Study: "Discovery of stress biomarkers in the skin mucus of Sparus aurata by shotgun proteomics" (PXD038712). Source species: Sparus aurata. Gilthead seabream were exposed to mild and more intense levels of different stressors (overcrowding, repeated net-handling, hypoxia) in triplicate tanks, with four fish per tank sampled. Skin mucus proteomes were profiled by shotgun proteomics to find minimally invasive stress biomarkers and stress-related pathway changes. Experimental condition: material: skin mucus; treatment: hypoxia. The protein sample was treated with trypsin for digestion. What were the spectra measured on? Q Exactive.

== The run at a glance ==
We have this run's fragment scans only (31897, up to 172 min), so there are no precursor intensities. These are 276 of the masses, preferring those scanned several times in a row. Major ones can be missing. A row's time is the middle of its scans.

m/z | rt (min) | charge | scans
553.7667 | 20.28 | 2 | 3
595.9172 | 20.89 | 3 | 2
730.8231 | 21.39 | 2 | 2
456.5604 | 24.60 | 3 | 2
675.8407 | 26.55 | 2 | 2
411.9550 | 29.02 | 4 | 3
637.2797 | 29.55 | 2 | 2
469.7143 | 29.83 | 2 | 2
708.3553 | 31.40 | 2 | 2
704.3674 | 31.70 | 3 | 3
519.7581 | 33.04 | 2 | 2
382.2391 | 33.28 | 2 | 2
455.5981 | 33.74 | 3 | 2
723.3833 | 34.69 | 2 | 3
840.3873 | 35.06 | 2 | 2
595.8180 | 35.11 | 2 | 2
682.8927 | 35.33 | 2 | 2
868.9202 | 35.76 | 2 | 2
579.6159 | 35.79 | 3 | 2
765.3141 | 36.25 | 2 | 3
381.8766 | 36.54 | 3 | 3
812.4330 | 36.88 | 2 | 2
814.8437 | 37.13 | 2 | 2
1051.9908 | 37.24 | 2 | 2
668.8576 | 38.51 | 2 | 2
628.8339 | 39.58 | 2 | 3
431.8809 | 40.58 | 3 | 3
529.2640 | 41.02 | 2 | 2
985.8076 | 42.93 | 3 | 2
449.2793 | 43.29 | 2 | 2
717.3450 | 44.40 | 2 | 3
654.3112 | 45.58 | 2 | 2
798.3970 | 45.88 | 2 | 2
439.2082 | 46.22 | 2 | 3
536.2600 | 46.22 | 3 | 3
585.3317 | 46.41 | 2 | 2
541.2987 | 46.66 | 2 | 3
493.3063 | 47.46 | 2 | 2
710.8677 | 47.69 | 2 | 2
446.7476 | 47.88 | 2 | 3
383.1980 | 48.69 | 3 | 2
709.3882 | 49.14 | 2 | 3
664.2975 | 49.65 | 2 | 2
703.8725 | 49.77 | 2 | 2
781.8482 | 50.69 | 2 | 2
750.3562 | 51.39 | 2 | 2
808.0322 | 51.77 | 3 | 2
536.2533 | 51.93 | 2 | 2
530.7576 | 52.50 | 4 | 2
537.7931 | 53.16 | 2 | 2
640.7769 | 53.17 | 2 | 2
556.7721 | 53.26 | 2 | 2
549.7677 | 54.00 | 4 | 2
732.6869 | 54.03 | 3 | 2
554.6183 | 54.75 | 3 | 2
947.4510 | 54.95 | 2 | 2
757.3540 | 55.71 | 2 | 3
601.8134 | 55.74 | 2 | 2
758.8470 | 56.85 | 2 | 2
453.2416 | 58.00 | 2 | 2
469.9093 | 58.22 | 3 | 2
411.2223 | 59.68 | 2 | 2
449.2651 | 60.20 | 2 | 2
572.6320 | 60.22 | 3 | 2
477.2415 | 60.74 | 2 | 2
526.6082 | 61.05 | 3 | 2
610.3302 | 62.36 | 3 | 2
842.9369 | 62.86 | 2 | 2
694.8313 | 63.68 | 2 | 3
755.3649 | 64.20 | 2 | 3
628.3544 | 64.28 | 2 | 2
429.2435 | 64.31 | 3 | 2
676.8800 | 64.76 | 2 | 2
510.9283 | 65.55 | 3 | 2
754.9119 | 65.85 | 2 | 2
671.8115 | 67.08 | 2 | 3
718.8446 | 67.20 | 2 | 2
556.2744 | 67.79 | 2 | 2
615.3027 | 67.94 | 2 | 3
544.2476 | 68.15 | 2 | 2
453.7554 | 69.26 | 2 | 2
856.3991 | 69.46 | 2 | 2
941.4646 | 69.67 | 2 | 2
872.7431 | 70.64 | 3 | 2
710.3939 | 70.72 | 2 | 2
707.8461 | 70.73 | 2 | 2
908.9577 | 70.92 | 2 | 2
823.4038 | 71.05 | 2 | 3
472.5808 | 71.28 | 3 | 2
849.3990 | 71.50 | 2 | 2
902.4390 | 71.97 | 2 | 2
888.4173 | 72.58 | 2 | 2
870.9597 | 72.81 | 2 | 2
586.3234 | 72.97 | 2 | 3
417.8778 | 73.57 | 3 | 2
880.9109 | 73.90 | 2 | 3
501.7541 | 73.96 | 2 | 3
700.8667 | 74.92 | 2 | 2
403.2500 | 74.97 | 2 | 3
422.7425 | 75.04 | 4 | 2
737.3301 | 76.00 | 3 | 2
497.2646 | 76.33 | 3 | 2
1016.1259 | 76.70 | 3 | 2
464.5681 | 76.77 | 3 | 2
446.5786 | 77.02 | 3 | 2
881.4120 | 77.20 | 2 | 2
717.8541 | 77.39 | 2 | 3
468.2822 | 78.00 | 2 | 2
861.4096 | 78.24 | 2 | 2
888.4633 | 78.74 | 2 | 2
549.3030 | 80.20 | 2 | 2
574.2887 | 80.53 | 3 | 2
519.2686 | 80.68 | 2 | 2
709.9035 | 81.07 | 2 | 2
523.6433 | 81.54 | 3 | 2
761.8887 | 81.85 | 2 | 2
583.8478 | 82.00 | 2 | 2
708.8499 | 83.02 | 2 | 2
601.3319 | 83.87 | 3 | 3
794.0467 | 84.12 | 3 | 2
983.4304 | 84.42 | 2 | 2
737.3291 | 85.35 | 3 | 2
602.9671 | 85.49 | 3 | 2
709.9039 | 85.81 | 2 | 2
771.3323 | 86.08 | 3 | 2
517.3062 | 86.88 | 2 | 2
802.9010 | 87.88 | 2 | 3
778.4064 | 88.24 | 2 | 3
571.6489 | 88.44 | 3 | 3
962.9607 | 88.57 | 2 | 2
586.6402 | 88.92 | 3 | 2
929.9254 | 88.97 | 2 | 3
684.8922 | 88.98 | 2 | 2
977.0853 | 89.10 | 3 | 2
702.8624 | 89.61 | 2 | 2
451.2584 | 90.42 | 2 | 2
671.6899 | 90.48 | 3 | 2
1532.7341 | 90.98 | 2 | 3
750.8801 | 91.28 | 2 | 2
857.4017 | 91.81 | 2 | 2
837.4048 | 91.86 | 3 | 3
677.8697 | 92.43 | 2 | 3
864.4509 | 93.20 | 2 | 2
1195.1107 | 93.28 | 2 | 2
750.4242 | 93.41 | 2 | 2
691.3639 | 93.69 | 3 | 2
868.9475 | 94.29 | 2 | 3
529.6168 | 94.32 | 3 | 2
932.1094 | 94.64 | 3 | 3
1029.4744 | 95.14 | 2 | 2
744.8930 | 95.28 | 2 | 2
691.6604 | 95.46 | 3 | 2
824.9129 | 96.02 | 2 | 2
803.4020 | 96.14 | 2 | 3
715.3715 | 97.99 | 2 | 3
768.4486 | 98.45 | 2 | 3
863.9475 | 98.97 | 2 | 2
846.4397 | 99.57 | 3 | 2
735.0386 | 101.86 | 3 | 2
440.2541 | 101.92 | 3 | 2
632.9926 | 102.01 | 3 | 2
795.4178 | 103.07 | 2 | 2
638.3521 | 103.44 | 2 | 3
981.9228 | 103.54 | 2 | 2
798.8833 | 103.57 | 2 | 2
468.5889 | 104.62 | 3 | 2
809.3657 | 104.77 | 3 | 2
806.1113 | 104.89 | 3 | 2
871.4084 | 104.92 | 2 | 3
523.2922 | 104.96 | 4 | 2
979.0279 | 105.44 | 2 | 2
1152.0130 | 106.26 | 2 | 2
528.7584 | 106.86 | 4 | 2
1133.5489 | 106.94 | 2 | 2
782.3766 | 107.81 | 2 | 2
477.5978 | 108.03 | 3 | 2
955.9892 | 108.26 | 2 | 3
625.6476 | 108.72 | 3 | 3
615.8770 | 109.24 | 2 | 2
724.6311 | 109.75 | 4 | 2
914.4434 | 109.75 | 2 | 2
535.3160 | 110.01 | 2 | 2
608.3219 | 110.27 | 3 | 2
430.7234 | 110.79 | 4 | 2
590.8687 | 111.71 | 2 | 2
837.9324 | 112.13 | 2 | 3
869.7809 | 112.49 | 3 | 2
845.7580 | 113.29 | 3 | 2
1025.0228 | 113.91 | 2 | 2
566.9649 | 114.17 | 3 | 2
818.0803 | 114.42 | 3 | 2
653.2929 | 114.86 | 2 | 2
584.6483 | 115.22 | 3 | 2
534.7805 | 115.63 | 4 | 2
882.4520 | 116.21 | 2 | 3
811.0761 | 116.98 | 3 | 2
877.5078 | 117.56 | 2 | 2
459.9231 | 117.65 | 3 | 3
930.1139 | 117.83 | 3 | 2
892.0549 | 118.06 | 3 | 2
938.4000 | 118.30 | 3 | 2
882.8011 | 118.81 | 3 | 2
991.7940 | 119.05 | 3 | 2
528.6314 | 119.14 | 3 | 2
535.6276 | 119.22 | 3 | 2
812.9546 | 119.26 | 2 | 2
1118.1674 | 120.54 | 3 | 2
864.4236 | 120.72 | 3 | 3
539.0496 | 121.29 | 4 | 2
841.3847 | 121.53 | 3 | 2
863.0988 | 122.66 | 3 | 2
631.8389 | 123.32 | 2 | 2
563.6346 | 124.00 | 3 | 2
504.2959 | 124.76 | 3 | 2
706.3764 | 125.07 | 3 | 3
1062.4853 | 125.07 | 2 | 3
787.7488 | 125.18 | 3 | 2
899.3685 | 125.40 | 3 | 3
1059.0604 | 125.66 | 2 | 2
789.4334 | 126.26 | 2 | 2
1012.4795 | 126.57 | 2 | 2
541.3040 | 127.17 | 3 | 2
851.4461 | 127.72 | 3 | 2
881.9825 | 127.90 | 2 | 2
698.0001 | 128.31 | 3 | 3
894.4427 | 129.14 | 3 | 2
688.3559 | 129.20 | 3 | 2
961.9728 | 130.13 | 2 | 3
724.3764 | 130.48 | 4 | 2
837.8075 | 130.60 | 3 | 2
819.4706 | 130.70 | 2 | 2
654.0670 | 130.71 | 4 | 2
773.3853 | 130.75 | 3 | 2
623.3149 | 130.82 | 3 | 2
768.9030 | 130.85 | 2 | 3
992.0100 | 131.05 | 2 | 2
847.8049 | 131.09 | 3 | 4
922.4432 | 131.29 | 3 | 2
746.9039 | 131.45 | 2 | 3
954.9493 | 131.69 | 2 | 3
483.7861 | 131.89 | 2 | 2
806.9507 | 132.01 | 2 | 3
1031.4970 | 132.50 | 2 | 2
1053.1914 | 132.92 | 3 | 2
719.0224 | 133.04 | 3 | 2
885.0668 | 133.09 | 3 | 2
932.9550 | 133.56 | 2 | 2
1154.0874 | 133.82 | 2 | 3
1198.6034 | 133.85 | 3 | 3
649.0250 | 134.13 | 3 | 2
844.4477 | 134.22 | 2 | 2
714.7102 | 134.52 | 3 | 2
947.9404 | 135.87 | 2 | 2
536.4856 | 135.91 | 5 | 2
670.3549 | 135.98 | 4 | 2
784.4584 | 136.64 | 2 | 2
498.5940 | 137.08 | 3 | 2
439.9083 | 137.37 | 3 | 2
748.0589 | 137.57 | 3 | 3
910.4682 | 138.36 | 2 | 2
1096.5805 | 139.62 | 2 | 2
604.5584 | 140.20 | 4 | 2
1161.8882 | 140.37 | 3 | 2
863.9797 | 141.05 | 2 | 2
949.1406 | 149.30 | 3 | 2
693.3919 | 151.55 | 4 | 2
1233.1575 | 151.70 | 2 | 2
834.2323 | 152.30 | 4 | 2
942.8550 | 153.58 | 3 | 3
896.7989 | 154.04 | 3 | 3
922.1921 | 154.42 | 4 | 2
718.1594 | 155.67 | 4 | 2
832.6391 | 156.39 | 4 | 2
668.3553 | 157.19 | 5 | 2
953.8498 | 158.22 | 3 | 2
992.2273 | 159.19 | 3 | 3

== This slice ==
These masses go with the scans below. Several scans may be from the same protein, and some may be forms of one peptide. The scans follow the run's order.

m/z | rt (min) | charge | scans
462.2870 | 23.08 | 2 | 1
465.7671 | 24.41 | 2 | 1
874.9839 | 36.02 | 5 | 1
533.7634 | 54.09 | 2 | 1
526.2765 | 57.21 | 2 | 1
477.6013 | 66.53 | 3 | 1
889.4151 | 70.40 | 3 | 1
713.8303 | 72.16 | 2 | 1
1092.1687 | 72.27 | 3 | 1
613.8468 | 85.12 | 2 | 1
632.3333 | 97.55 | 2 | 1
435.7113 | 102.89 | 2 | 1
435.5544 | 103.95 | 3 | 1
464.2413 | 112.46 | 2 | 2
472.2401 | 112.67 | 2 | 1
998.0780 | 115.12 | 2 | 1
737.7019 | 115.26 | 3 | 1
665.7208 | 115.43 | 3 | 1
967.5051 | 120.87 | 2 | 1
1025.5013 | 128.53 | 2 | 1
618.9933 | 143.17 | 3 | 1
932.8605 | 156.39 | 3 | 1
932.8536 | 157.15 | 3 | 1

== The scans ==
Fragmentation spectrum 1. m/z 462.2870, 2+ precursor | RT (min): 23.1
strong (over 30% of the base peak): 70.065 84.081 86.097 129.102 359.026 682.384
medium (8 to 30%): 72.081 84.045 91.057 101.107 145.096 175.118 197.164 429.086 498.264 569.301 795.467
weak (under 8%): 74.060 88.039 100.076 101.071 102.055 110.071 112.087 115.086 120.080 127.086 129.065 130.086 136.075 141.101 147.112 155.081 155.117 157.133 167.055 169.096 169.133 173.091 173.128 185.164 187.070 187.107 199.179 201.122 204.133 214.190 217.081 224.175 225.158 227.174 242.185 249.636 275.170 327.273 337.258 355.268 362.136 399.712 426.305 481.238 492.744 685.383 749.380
Potential peptides:
1. KLLKM(ox)FK (0.35)
Protein: G protein-coupled receptor 183b (GPR183, A0A671U5N6), if the peptide is right
Matched peaks: 84.081 Imm-K-NH3 | 86.097 Imm-L/I | 101.107 a1 | 120.080 Imm-F | 129.102 y1-H2O | 130.086 y1-NH3 | 147.112 y1 | 214.190 a2 | 224.175 b2-H2O | 225.158 b2-NH3 | 242.185 b2 | 327.273 a3 | 337.258 b3-H2O | 355.268 b3 | 569.301 y4 | 682.384 y5 | 795.467 y6

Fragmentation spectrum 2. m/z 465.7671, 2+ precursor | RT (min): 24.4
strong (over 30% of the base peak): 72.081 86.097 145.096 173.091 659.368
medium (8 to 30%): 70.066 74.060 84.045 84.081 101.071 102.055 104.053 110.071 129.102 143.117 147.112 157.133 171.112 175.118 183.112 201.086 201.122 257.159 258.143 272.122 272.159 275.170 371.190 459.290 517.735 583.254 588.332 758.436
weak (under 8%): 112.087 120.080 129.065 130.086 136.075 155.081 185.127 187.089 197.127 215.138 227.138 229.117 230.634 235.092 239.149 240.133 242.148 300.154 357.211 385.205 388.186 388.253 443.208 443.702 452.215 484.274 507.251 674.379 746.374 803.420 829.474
Potential peptides:
1. TAVAEAIQK (0.99)
Protein: Ribulose-phosphate 3-epimerase (RPEL1, A0A671WDW9)
Matched peaks: 72.081 Imm-V | 74.060 a1 | 84.045 Imm-E-H2O | 84.081 Imm-K-NH3 | 86.097 Imm-L/I | 101.071 Imm-Q | 102.055 Imm-E | 129.102 y1-H2O | 130.086 y1-NH3 | 143.117 internal AV-CO | 145.096 a2 | 147.112 y1 | 155.081 b2-H2O | 157.133 internal AI-CO | 171.112 internal AV | 173.091 b2 | 185.127 internal AI | 201.086 internal AE | 242.148 internal IQ | 257.159 y2-H2O | 258.143 y2-NH3 | 272.122 internal AEA | 272.159 b3 | 275.170 y2 | 300.154 internal VAE | 371.190 internal AVAE | 385.205 internal AEAI | 388.253 y3 | 459.290 y4 | 588.332 y5 | 659.368 y6 | 758.436 y7 | 829.474 y8

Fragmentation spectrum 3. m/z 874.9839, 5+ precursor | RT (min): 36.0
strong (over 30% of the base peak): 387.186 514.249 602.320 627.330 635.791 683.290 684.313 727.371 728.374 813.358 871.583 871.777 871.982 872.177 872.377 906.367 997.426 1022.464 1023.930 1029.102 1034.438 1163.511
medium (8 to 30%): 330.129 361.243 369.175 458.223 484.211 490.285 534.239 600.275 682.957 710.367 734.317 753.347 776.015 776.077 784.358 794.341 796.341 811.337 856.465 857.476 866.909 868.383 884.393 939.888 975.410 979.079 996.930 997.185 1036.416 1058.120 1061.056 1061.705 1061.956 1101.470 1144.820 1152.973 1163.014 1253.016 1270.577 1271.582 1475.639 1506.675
Potential peptides: none found

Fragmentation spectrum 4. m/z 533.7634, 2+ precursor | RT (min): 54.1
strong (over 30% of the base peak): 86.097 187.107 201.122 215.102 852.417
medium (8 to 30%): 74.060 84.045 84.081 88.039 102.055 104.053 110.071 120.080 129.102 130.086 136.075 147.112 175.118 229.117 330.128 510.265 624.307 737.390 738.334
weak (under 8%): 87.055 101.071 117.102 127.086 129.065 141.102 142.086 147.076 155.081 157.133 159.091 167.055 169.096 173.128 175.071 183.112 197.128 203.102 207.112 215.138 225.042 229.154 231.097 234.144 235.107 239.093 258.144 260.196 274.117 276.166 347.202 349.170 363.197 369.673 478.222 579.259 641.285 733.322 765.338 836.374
Potential peptides:
1. DVDLNYATR (0.99)
Protein: Ataxin-2-like protein (LOC115571262, A0A671YLL6)
Matched peaks: 74.060 Imm-T | 86.097 Imm-L/I | 87.055 Imm-N | 88.039 a1 | 136.075 Imm-Y | 175.118 y1 | 187.107 a2 | 201.122 internal DL-CO | 207.112 internal YA-CO | 215.102 b2 | 229.117 internal DL | 235.107 internal YA | 276.166 y2 | 330.128 b3 | 347.202 y3 | 510.265 y4 | 624.307 y5 | 737.390 y6 | 852.417 y7

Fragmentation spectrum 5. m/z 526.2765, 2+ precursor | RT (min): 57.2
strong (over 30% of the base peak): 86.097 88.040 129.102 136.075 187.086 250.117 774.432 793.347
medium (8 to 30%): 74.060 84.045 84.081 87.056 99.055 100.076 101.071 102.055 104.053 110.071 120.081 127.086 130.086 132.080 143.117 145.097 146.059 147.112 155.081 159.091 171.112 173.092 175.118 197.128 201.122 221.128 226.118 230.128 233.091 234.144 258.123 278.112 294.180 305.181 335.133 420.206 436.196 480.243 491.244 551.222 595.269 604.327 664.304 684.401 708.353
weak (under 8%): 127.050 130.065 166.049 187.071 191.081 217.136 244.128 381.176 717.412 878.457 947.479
Potential peptides:
1. NYGLLADASK (0.99)
Protein: Apoptosis inhibitor 5 (API5, A0A671XXL9)
Matched peaks: 84.081 Imm-K-NH3 | 86.097 Imm-L/I | 87.056 a1 | 88.040 Imm-D | 129.102 y1-H2O | 130.086 y1-NH3 | 136.075 Imm-Y | 147.112 y1 | 234.144 y2 | 250.117 a2 | 278.112 b2 | 305.181 y3 | 335.133 b3 | 420.206 y4 | 491.244 y5 | 604.327 y6 | 717.412 y7 | 774.432 y8

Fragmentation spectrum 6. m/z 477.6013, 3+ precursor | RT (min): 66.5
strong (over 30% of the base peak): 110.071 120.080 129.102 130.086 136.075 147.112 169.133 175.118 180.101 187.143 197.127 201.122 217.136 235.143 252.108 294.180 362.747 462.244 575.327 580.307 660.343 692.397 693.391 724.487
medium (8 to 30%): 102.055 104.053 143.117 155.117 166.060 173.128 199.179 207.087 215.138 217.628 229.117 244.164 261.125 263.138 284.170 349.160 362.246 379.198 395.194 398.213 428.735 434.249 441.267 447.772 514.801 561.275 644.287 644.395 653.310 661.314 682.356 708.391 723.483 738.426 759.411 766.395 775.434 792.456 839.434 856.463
Potential peptides:
1. HNPLLPVVYNHK (0.99)
Protein: Si:ch211-210b2.2 (LOC115569421, A0A671TIB5)
Matched peaks: 110.071 Imm-H | 129.102 y1-H2O | 130.086 y1-NH3 | 136.075 Imm-Y | 147.112 y1 | 252.108 b2 | 284.170 y2 | 349.160 b3 | 398.213 y3 | 428.735 y7^2 | 434.249 a4 | 462.244 b4 | 561.275 y4 | 575.327 b5 | 660.343 y5 | 759.411 y6 | 839.434 y7-NH3 | 856.463 y7

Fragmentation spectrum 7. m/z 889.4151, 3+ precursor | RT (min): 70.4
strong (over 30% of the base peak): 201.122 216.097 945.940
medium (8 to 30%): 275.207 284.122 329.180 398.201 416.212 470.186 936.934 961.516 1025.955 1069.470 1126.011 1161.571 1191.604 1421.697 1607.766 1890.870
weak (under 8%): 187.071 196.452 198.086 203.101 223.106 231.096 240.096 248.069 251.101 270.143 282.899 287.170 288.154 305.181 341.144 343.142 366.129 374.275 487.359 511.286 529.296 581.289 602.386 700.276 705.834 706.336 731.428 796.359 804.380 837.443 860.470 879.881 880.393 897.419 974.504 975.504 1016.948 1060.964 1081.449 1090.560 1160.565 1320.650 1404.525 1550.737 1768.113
Potential peptides:
1. SLSQISC(cam)PGEGETETETEEDIVKK (0.99)
Protein: Selenoprotein O (SELENOO, A0A671THU5)
Matched peaks: 187.071 internal GE | 198.086 internal SQ-H2O | 201.122 b2 | 203.101 internal ET-CO | 216.097 internal SQ | 231.096 internal ET | 248.069 internal SC(cam) | 270.143 b3-H2O | 275.207 y2 | 284.122 internal PGE | 288.154 b3 | 329.180 internal LSQ | 341.144 internal PGEG | 374.275 y3 | 398.201 b4-H2O | 416.212 b4 | 470.186 internal PGEGE | 487.359 y4 | 511.286 b5-H2O | 529.296 b5 | 602.386 y5 | 731.428 y6 | 804.380 y14^2 | 860.470 y7 | 897.419 y16^2 | 936.934 y17-H2O^2 | 945.940 y17^2 | 961.516 y8 | 1016.948 y18-H2O^2 | 1025.955 y18^2 | 1060.964 y19-NH3^2 | 1069.470 y19^2 | 1090.560 y9 | 1126.011 y20^2 | 1191.604 y10 | 1320.650 y11 | 1421.697 y12 | 1550.737 y13 | 1607.766 y14 | 1890.870 y17

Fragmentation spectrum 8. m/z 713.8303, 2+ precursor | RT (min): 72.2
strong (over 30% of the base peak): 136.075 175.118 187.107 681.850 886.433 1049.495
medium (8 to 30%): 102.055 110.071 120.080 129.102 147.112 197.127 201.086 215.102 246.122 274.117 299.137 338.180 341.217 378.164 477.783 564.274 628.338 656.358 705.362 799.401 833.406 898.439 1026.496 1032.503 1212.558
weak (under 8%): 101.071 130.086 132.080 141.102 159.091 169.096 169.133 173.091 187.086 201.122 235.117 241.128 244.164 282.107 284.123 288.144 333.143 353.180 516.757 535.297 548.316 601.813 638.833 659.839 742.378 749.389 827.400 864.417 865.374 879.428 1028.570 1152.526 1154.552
Potential peptides:
1. DVYYSGNPLNER (0.99)
Protein: Selenoprotein O (SELENOO, A0A671THU5)
Matched peaks: 102.055 Imm-E | 136.075 Imm-Y | 175.118 y1 | 187.107 a2 | 215.102 b2 | 378.164 b3 | 628.338 y5 | 742.378 y6 | 799.401 y7 | 886.433 y8 | 1049.495 y9 | 1212.558 y10

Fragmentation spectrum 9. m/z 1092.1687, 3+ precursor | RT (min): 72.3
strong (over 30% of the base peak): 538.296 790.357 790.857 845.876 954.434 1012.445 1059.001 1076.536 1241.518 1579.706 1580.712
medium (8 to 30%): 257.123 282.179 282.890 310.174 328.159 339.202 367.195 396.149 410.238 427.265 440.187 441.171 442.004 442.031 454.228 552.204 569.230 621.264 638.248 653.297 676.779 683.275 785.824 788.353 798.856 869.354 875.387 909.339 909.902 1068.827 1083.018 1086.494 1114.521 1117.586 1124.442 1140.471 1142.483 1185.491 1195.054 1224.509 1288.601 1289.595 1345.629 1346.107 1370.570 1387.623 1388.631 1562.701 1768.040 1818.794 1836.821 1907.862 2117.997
Potential peptides:
1. QTNNQNWGSQPIAQQPLQGGDHSGNYSGYK (0.90)
Protein: Synaptotagmin binding, cytoplasmic RNA interacting protein (SYNCRIP, A0A671U0E9)
Matched peaks: 257.123 internal QQ | 282.179 internal PIA | 310.174 y2 | 328.159 internal AQQ | 339.202 internal QPI | 367.195 y3 | 410.238 internal QPIA | 440.187 b4-H2O | 441.171 b4-NH3 | 454.228 y4 | 538.296 internal PIAQQ | 569.230 b5-NH3 | 621.264 y12^2 | 676.779 y13-NH3^2 | 683.275 b6-NH3 | 788.353 y7 | 790.357 y15^2 | 790.857 y15^2+i | 845.876 y16-NH3^2 | 869.354 b7-NH3 | 875.387 y8 | 909.902 y17-NH3^2 | 1012.445 y9 | 1059.001 y20^2 | 1086.494 precursor-NH3^3 | 1114.521 y21-NH3^2 | 1140.471 b10-H2O | 1195.054 y23^2 | 1241.518 y12 | 1579.706 y15 | 1580.712 y15+i | 1818.794 y17-NH3

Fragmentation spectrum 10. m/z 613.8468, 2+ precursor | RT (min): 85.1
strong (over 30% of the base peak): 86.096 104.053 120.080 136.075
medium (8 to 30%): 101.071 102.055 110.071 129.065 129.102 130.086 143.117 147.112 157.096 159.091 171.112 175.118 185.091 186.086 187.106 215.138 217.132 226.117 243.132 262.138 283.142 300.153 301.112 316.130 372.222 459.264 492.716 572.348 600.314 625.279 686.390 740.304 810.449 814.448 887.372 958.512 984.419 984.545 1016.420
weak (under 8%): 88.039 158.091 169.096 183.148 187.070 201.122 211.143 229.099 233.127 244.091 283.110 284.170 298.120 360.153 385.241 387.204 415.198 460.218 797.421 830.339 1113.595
Potential peptides:
1. IEGLQNLGNLR (0.99)
Protein: Protein phosphatase 1 regulatory subunit 7 (ppp1r7, A0A671UUD8)
Matched peaks: 86.096 Imm-L/I | 101.071 Imm-Q | 102.055 Imm-E | 158.091 y1-NH3 | 175.118 y1 | 215.138 a2 | 243.132 b2 | 300.153 b3 | 459.264 y4 | 572.348 y5 | 686.390 y6 | 797.421 y7-NH3 | 814.448 y7 | 984.545 y9 | 1113.595 y10
Likely co-fragmented peptide: GADPFDSFEDK, charge 2, m/z 614.26; its peaks: 129.065 b2 | 147.112 y1 | 244.091 b3 | 262.138 y2 | 625.279 y5 | 740.304 y6 | 887.372 y7 | 984.419 y8

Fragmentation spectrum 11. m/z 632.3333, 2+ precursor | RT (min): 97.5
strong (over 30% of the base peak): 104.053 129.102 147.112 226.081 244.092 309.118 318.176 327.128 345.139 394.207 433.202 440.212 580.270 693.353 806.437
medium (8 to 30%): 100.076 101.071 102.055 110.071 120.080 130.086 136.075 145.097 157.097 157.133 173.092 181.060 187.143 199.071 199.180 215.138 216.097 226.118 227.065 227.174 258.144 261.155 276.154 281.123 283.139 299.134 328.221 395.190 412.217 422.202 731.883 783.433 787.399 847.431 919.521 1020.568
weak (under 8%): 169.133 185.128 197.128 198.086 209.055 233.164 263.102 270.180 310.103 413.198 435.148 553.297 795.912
Potential peptides:
1. ENTLLLFDGNK (0.99)
Protein: Si:ch211-210b2.2 (LOC115569421, A0A671TIB5)
Matched peaks: 102.055 a1 | 120.080 Imm-F | 129.102 y1-H2O | 130.086 y1-NH3 | 147.112 y1 | 187.143 internal TL-CO | 197.128 internal TL-H2O | 199.180 internal LL-CO | 215.138 internal TL | 216.097 a2 | 226.081 b2-H2O | 227.065 b2-NH3 | 227.174 internal LL | 244.092 b2 | 261.155 y2 | 263.102 internal FD | 318.176 y3 | 327.128 b3-H2O | 328.221 internal TLL | 345.139 b3 | 433.202 y4 | 440.212 b4-H2O | 553.297 b5-H2O | 580.270 y5 | 693.353 y6 | 806.437 y7 | 919.521 y8 | 1020.568 y9

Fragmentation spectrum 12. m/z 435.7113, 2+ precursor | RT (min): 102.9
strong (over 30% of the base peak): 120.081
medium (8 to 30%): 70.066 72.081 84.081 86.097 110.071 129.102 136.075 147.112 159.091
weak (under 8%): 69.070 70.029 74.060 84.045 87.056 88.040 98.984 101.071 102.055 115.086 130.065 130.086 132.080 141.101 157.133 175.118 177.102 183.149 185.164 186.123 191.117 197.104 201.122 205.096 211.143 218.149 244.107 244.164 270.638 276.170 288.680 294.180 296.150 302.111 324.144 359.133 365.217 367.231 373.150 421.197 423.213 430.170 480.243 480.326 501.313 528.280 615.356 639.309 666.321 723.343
Potential peptides:
1. FGWDAFK (0.99)
Protein: Si:ch211-210b2.2 (LOC115569421, A0A671TIB5)
Matched peaks: 84.081 Imm-K-NH3 | 88.040 Imm-D | 120.081 Imm-F | 129.102 y1-H2O | 130.086 y1-NH3 | 147.112 y1 | 159.091 Imm-W | 177.102 a2 | 205.096 b2 | 244.107 internal GW | 276.170 y2-H2O | 294.180 y2 | 302.111 internal WD | 359.133 internal GWD | 365.217 y3 | 373.150 internal WDA | 430.170 internal GWDA | 480.243 y4 | 666.321 y5 | 723.343 y6

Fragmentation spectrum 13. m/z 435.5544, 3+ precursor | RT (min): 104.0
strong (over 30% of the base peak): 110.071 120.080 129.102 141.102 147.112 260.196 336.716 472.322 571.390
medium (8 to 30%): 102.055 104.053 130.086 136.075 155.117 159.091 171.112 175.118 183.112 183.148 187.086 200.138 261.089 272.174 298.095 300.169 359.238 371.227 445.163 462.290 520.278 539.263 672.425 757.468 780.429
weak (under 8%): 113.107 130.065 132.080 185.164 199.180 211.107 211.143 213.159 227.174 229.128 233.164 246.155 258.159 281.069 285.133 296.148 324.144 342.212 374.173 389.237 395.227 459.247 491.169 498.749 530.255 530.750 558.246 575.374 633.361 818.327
Potential peptides:
1. NIC(cam)HFIMEIK (0.99)
Protein: Eukaryotic translation initiation factor 1 (EIF1, A0A671XJM8)
Matched peaks: 102.055 Imm-E | 104.053 Imm-M | 110.071 Imm-H | 120.080 Imm-F | 129.102 y1-H2O | 130.086 y1-NH3 | 147.112 y1 | 200.138 a2 | 211.107 b2-NH3 | 260.196 y2 | 371.227 y3-H2O | 374.173 internal IME | 389.237 y3 | 445.163 internal C(cam)HF | 459.247 y7^2 | 520.278 y4 | 530.255 y8-H2O^2 | 530.750 y8-NH3^2 | 539.263 y8^2 | 558.246 internal IC(cam)HF | 633.361 y5 | 780.429 y6

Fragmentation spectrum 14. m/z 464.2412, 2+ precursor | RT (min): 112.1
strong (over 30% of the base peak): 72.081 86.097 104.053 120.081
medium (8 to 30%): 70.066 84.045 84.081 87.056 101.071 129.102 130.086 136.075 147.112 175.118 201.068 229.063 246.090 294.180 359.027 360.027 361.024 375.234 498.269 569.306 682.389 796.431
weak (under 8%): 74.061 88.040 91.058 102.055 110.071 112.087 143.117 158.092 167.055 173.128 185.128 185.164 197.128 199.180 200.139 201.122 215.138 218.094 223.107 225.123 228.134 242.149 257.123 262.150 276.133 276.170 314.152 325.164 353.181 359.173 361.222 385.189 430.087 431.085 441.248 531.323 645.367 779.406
Potential peptides:
1. MNLAGFFK (0.99)
Protein: a variant or close relative of Si:ch211-210b2.2 (LOC115569421, A0A671TIB5)
Matched peaks: 84.081 Imm-K-NH3 | 86.097 Imm-L/I | 87.056 Imm-N | 104.053 Imm-M | 120.081 Imm-F | 129.102 y1-H2O | 130.086 y1-NH3 | 147.112 y1 | 185.128 internal LA | 200.139 internal NL-CO | 218.094 a2 | 228.134 internal NL | 229.063 b2-NH3 | 242.149 internal LAG | 246.090 b2 | 276.133 internal AGF | 276.170 y2-H2O | 294.180 y2 | 359.173 b3 | 441.248 y3 | 498.269 y4 | 569.306 y5 | 682.389 y6 | 779.406 y7-NH3 | 796.431 y7

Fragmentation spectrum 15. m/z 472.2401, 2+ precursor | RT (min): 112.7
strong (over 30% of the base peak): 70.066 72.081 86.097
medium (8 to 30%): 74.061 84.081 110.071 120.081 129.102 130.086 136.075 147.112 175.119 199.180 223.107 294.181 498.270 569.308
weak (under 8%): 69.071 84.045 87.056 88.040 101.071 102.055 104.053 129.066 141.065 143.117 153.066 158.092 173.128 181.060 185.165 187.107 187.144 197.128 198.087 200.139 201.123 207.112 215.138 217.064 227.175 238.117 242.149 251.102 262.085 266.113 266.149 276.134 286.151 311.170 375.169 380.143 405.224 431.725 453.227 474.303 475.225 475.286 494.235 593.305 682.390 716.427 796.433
Relative to scan 14, this peptide measures about 16.00 Da heavier. Recurring here: scan 14's y1, y2, y4, y5, y6 and y7. Moved by the same mass: scan 14's b2 to 262.085, b3 to 375.169.
Potential peptides:
1. M(ox)NLAGFFK (0.99)
Protein: a variant or close relative of Si:ch211-210b2.2 (LOC115569421, A0A671TIB5)
Matched peaks: 84.081 Imm-K-NH3 | 86.097 Imm-L/I | 87.056 Imm-N | 104.053 Imm-M | 120.081 Imm-F | 129.102 y1-H2O | 130.086 y1-NH3 | 147.112 y1 | 198.087 b2-CH4SO | 242.149 internal LAG | 262.085 b2 | 276.134 internal AGF | 294.181 y2 | 311.170 b3-CH4SO | 375.169 b3 | 498.270 y4 | 569.308 y5 | 682.390 y6 | 796.433 y7

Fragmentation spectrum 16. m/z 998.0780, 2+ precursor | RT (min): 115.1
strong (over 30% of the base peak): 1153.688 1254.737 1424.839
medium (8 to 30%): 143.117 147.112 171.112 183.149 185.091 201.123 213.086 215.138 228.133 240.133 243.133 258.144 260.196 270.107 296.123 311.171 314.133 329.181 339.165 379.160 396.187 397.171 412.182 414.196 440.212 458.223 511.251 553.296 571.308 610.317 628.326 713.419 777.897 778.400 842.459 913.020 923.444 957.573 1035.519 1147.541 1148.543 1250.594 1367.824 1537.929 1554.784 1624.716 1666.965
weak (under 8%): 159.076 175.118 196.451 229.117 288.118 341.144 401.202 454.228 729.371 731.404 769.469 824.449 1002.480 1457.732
Potential peptides:
1. AVGTELGITPVIIRGEELK (0.99)
Protein: Aminopeptidase like 1 (NPEPL1, A0A671YI76)
Matched peaks: 143.117 a2 | 147.112 y1 | 159.076 internal GT | 171.112 b2 | 215.138 internal IT | 228.133 b3 | 240.133 internal VGT-H2O | 243.133 internal EL | 258.144 internal VGT | 260.196 y2 | 270.107 internal GTE-H2O | 288.118 internal GTE | 311.171 b4-H2O | 329.181 b4 | 401.202 internal GTEL | 440.212 b5-H2O | 458.223 b5 | 553.296 b6-H2O | 571.308 b6 | 610.317 b7-H2O | 628.326 b7 | 731.404 y6 | 769.469 y14^2 | 824.449 b9-H2O | 842.459 b9 | 913.020 y17^2 | 957.573 y8 | 1153.688 y10 | 1254.737 y11 | 1367.824 y12 | 1424.839 y13 | 1537.929 y14 | 1666.965 y15

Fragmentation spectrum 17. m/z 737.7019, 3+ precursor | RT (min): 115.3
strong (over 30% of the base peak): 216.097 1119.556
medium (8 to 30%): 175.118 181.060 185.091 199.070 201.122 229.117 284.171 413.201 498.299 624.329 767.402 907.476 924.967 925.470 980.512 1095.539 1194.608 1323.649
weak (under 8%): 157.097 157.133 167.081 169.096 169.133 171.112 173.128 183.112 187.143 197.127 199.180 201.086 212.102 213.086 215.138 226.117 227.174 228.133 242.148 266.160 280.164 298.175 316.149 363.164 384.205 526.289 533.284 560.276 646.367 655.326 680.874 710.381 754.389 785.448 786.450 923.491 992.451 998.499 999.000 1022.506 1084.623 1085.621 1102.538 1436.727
Potential peptides:
1. SQFPSLDIEVDGGVGPDTIHK (0.99)
Protein: Ribulose-phosphate 3-epimerase (RPEL1, A0A671WDW9)
Matched peaks: 199.070 b2-NH3 | 216.097 b2 | 266.160 y2-H2O | 280.164 internal PSL-H2O | 284.171 y2 | 298.175 internal PSL | 316.149 internal SLD | 363.164 b3 | 384.205 y7^2 | 413.201 internal PSLD | 498.299 y4 | 526.289 internal PSLDI | 655.326 internal PSLDIE | 710.381 y6 | 767.402 y7 | 923.491 y9 | 924.967 y18^2 | 925.470 y18^2+i | 980.512 y10 | 998.499 y19^2 | 999.000 y19^2+i | 1095.539 y11 | 1194.608 y12 | 1323.649 y13 | 1436.727 y14

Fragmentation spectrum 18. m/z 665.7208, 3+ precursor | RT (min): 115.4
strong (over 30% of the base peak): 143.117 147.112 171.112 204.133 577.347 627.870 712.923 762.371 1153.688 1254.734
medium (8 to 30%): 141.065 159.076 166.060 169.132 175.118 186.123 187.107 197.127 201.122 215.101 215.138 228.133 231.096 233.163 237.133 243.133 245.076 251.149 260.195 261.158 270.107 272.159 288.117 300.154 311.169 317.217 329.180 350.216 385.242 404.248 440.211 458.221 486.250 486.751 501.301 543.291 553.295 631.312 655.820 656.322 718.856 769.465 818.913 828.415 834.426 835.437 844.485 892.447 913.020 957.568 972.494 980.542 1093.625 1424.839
The same neutral mass as scan 16, in a different charge state and at about the same time. The peaks in common include scan 16's y1, y2, y8, y10, y11, y13, y14^2 and y17^2.
Potential peptides:
1. AVGTELGITPVIIRGEELK (0.99)
Protein: Aminopeptidase like 1 (NPEPL1, A0A671YI76)
Matched peaks: 141.065 internal GT-H2O | 143.117 a2 | 147.112 y1 | 159.076 internal GT | 169.132 internal PV-CO | 171.112 b2 | 197.127 internal PV | 215.138 internal IT | 228.133 b3 | 231.096 internal TE | 243.133 internal EL | 260.195 y2 | 270.107 internal GTE-H2O | 272.159 internal GIT | 288.117 internal GTE | 300.154 internal ELG | 311.169 b4-H2O | 329.180 b4 | 385.242 internal LGIT | 440.211 b5-H2O | 458.221 b5 | 553.295 b6-H2O | 577.347 y10^2 | 627.870 y11^2 | 712.923 y13^2 | 769.465 y14^2 | 844.485 y7 | 913.020 y17^2 | 957.568 y8 | 1153.688 y10 | 1254.734 y11 | 1424.839 y13

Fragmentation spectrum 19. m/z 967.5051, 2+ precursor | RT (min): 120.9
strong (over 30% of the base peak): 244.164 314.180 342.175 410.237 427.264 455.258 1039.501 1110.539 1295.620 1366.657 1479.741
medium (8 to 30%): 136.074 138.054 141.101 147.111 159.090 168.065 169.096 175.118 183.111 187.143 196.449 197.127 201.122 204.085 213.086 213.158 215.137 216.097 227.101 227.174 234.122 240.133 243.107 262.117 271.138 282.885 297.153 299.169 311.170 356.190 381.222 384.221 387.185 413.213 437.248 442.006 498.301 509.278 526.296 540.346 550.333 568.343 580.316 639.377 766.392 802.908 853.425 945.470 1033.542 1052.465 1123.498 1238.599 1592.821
Potential peptides:
1. AGGGVLIAGQAWSWAGAHPK (0.99)
Protein: Si:ch211-210b2.2 (LOC115569421, A0A671TIB5)
Matched peaks: 147.111 y1 | 159.090 Imm-W | 213.158 internal VL | 227.174 internal LI | 243.107 b4 | 244.164 y2 | 271.138 internal GGGV | 314.180 a5 | 342.175 b5 | 381.222 y3 | 427.264 a6 | 437.248 b6-H2O | 455.258 b6 | 509.278 y5 | 540.346 a7 | 550.333 b7-H2O | 568.343 b7 | 580.316 y6 | 639.377 b8 | 766.392 y7 | 853.425 y8 | 1039.501 y9 | 1110.539 y10 | 1238.599 y11 | 1295.620 y12 | 1366.657 y13 | 1479.741 y14 | 1592.821 y15

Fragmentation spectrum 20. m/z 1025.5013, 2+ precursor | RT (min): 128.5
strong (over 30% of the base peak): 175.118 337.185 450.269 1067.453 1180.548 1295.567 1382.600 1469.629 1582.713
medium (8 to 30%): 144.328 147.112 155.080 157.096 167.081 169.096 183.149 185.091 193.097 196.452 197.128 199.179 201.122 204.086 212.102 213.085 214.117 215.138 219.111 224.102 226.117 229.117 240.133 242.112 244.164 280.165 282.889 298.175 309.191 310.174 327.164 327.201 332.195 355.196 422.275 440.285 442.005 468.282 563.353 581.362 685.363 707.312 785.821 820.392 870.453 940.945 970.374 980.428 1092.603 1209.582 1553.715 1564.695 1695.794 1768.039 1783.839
Potential peptides:
1. IGPSILSSDLSC(cam)LGSEC(cam)VR (0.99)
Protein: Ribulose-phosphate 3-epimerase (RPEL1, A0A671WDW9)
Matched peaks: 155.080 internal GP | 157.096 internal PS-CO | 167.081 internal PS-H2O | 175.118 y1 | 185.091 internal PS | 201.122 internal SI | 224.102 internal GPS-H2O | 229.117 internal DL | 242.112 internal GPS | 280.165 internal PSI-H2O | 298.175 internal PSI | 327.201 a4 | 337.185 b4-H2O | 355.196 b4 | 440.285 a5 | 450.269 b5-H2O | 468.282 b5 | 563.353 b6-H2O | 581.362 b6 | 707.312 y6 | 820.392 y7 | 870.453 b9 | 980.428 y8 | 1067.453 y9 | 1180.548 y10 | 1295.567 y11 | 1382.600 y12 | 1469.629 y13 | 1564.695 y14-H2O | 1582.713 y14 | 1695.794 y15

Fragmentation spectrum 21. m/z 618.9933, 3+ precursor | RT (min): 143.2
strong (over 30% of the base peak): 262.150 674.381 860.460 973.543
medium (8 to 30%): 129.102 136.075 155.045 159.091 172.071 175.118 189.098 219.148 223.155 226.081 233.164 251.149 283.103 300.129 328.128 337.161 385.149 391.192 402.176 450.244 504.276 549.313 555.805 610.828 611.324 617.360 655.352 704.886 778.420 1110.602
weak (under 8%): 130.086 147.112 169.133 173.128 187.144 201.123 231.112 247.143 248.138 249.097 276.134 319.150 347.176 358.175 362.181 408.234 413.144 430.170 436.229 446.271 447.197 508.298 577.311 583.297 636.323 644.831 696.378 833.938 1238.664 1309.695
Potential peptides:
1. GNQFVAQHLWGLLESR (0.99)
Protein: Isoamyl acetate-hydrolyzing esterase 1 homolog (IAH1, A0A671YQR7)
Matched peaks: 155.045 b2-NH3 | 159.091 Imm-W | 172.071 b2 | 175.118 y1 | 219.148 internal FV-CO | 223.155 internal HL-CO | 247.143 internal FV | 248.138 internal QF-CO | 251.149 internal HL | 262.150 y2 | 276.134 internal QF | 283.103 b3-NH3 | 300.129 b3 | 337.161 internal AQH | 391.192 y3 | 430.170 b4-NH3 | 436.229 internal VAQH | 447.197 b4 | 450.244 internal AQHL | 504.276 y4 | 555.805 y9^2 | 610.828 y10-H2O^2 | 611.324 y10-NH3^2 | 617.360 y5 | 655.352 y11^2 | 674.381 y6 | 696.378 y12-NH3^2 | 704.886 y12^2 | 778.420 y13^2 | 833.938 y14-NH3^2 | 860.460 y7 | 973.543 y8 | 1110.602 y9 | 1238.664 y10 | 1309.695 y11

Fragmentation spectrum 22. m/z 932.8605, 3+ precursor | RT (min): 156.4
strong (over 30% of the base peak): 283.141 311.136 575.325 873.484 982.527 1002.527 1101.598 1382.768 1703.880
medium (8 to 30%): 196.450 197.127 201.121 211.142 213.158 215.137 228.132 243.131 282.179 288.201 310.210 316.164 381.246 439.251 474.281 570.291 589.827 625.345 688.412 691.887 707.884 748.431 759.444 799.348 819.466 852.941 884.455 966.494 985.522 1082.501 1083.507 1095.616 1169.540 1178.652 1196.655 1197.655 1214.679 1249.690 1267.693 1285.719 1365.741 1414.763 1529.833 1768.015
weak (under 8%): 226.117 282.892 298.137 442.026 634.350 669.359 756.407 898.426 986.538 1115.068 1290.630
Potential peptides:
1. IVVLGHEAYLTAFPALVENALTWLR (0.90)
Protein: Si:ch211-210b2.2 (LOC115569421, A0A671TIB5)
Matched peaks: 197.127 internal LT-H2O | 213.158 b2 | 215.137 internal LT | 282.179 internal PAL | 288.201 y2 | 316.164 internal AFP | 381.246 internal PALV | 474.281 y3 | 575.325 y4 | 589.827 b11-H2O^2 | 625.345 b12-H2O^2 | 634.350 b12^2 | 688.412 y5 | 691.887 y12^2 | 707.884 b13^2 | 748.431 b7 | 756.407 b14^2 | 759.444 y6 | 819.466 b8 | 873.484 y7 | 982.527 b9 | 1002.527 y8 | 1095.616 b10 | 1101.598 y9 | 1178.652 b11-H2O | 1196.655 b11 | 1197.655 y10-NH3 | 1214.679 y10 | 1249.690 b12-H2O | 1267.693 b12 | 1285.719 y11 | 1365.741 y12-NH3 | 1382.768 y12 | 1414.763 b13 | 1529.833 y13

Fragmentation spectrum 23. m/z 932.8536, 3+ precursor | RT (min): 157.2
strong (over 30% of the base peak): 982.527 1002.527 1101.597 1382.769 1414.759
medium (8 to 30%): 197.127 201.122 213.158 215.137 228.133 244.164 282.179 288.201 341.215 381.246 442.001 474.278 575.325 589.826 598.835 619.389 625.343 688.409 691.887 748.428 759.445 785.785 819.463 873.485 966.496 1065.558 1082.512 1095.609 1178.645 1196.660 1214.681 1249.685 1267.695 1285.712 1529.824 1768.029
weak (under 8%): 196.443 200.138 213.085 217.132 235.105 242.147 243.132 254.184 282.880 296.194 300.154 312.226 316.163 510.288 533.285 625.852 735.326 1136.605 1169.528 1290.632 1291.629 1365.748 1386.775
The same precursor as scan 22. The peaks in common include scan 22's y7, y8, y9, y10, y11, y12, y12^2 and y13.
Potential peptides:
1. IVVLGHEAYLTAFPALVENALTWLR (0.99)
Protein: Si:ch211-210b2.2 (LOC115569421, A0A671TIB5)
Matched peaks: 197.127 internal LT-H2O | 213.158 b2 | 215.137 internal LT | 235.105 internal AY | 282.179 internal PAL | 288.201 y2 | 312.226 b3 | 316.163 internal AFP | 381.246 internal PALV | 474.278 y3 | 510.288 internal PALVE | 575.325 y4 | 589.826 b11-H2O^2 | 598.835 b11^2 | 619.389 b6 | 625.343 b12-H2O^2 | 688.409 y5 | 691.887 y12^2 | 748.428 b7 | 759.445 y6 | 819.463 b8 | 873.485 y7 | 982.527 b9 | 1002.527 y8 | 1095.609 b10 | 1101.597 y9 | 1178.645 b11-H2O | 1196.660 b11 | 1214.681 y10 | 1249.685 b12-H2O | 1267.695 b12 | 1285.712 y11 | 1365.748 y12-NH3 | 1382.769 y12 | 1386.775 a13 | 1414.759 b13 | 1529.824 y13

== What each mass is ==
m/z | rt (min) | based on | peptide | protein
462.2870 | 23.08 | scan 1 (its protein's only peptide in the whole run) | KLLKM(ox)FK (only a guess) | GPR183, if the peptide is right (rests on one peptide)
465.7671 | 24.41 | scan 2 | TAVAEAIQK | RPEL1
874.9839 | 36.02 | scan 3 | unassigned | -
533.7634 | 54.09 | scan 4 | DVDLNYATR | Ataxin-2-like protein (A0A671YLL6)
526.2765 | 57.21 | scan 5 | NYGLLADASK | API5
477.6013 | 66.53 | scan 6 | HNPLLPVVYNHK | Si:ch211-210b2.2 (A0A671TIB5)
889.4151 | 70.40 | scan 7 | SLSQISC(cam)PGEGETETETEEDIVKK | SELENOO
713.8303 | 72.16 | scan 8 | DVYYSGNPLNER | SELENOO
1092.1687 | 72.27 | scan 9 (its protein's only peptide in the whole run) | QTNNQNWGSQPIAQQPLQGGDHSGNYSGYK | SYNCRIP (rests on one peptide)
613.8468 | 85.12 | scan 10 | IEGLQNLGNLR | ppp1r7
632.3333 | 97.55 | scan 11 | ENTLLLFDGNK | Si:ch211-210b2.2 (A0A671TIB5)
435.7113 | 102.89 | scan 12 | FGWDAFK | Si:ch211-210b2.2 (A0A671TIB5)
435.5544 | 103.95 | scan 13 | NIC(cam)HFIMEIK | EIF1
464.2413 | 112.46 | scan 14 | MNLAGFFK | a variant or close relative of Si:ch211-210b2.2 (A0A671TIB5)
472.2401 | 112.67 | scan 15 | M(ox)NLAGFFK | a variant or close relative of Si:ch211-210b2.2 (A0A671TIB5)
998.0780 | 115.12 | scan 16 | AVGTELGITPVIIRGEELK | NPEPL1
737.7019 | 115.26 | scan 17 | SQFPSLDIEVDGGVGPDTIHK | RPEL1
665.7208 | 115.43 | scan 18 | AVGTELGITPVIIRGEELK | NPEPL1
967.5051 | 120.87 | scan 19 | AGGGVLIAGQAWSWAGAHPK | Si:ch211-210b2.2 (A0A671TIB5)
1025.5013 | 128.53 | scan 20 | IGPSILSSDLSC(cam)LGSEC(cam)VR | RPEL1
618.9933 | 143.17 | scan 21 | GNQFVAQHLWGLLESR | IAH1
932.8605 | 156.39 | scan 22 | IVVLGHEAYLTAFPALVENALTWLR | Si:ch211-210b2.2 (A0A671TIB5)
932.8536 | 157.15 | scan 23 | IVVLGHEAYLTAFPALVENALTWLR | Si:ch211-210b2.2 (A0A671TIB5)

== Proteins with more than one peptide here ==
- Scans 2, 17 and 20: 3 peptides of Ribulose-phosphate 3-epimerase (RPEL1, A0A671WDW9). These scans cover residues 32-50, 190-210 and 240-248 of its 253 residues.
- Scans 6, 11, 12, 14, 15, 19, 22 and 23: 6 peptides of Si:ch211-210b2.2 (LOC115569421, A0A671TIB5) or of its close relatives.
- Scans 7 and 8: 2 peptides of Selenoprotein O (SELENOO, A0A671THU5). These scans cover residues 229-240 and 458-481 of its 691 residues.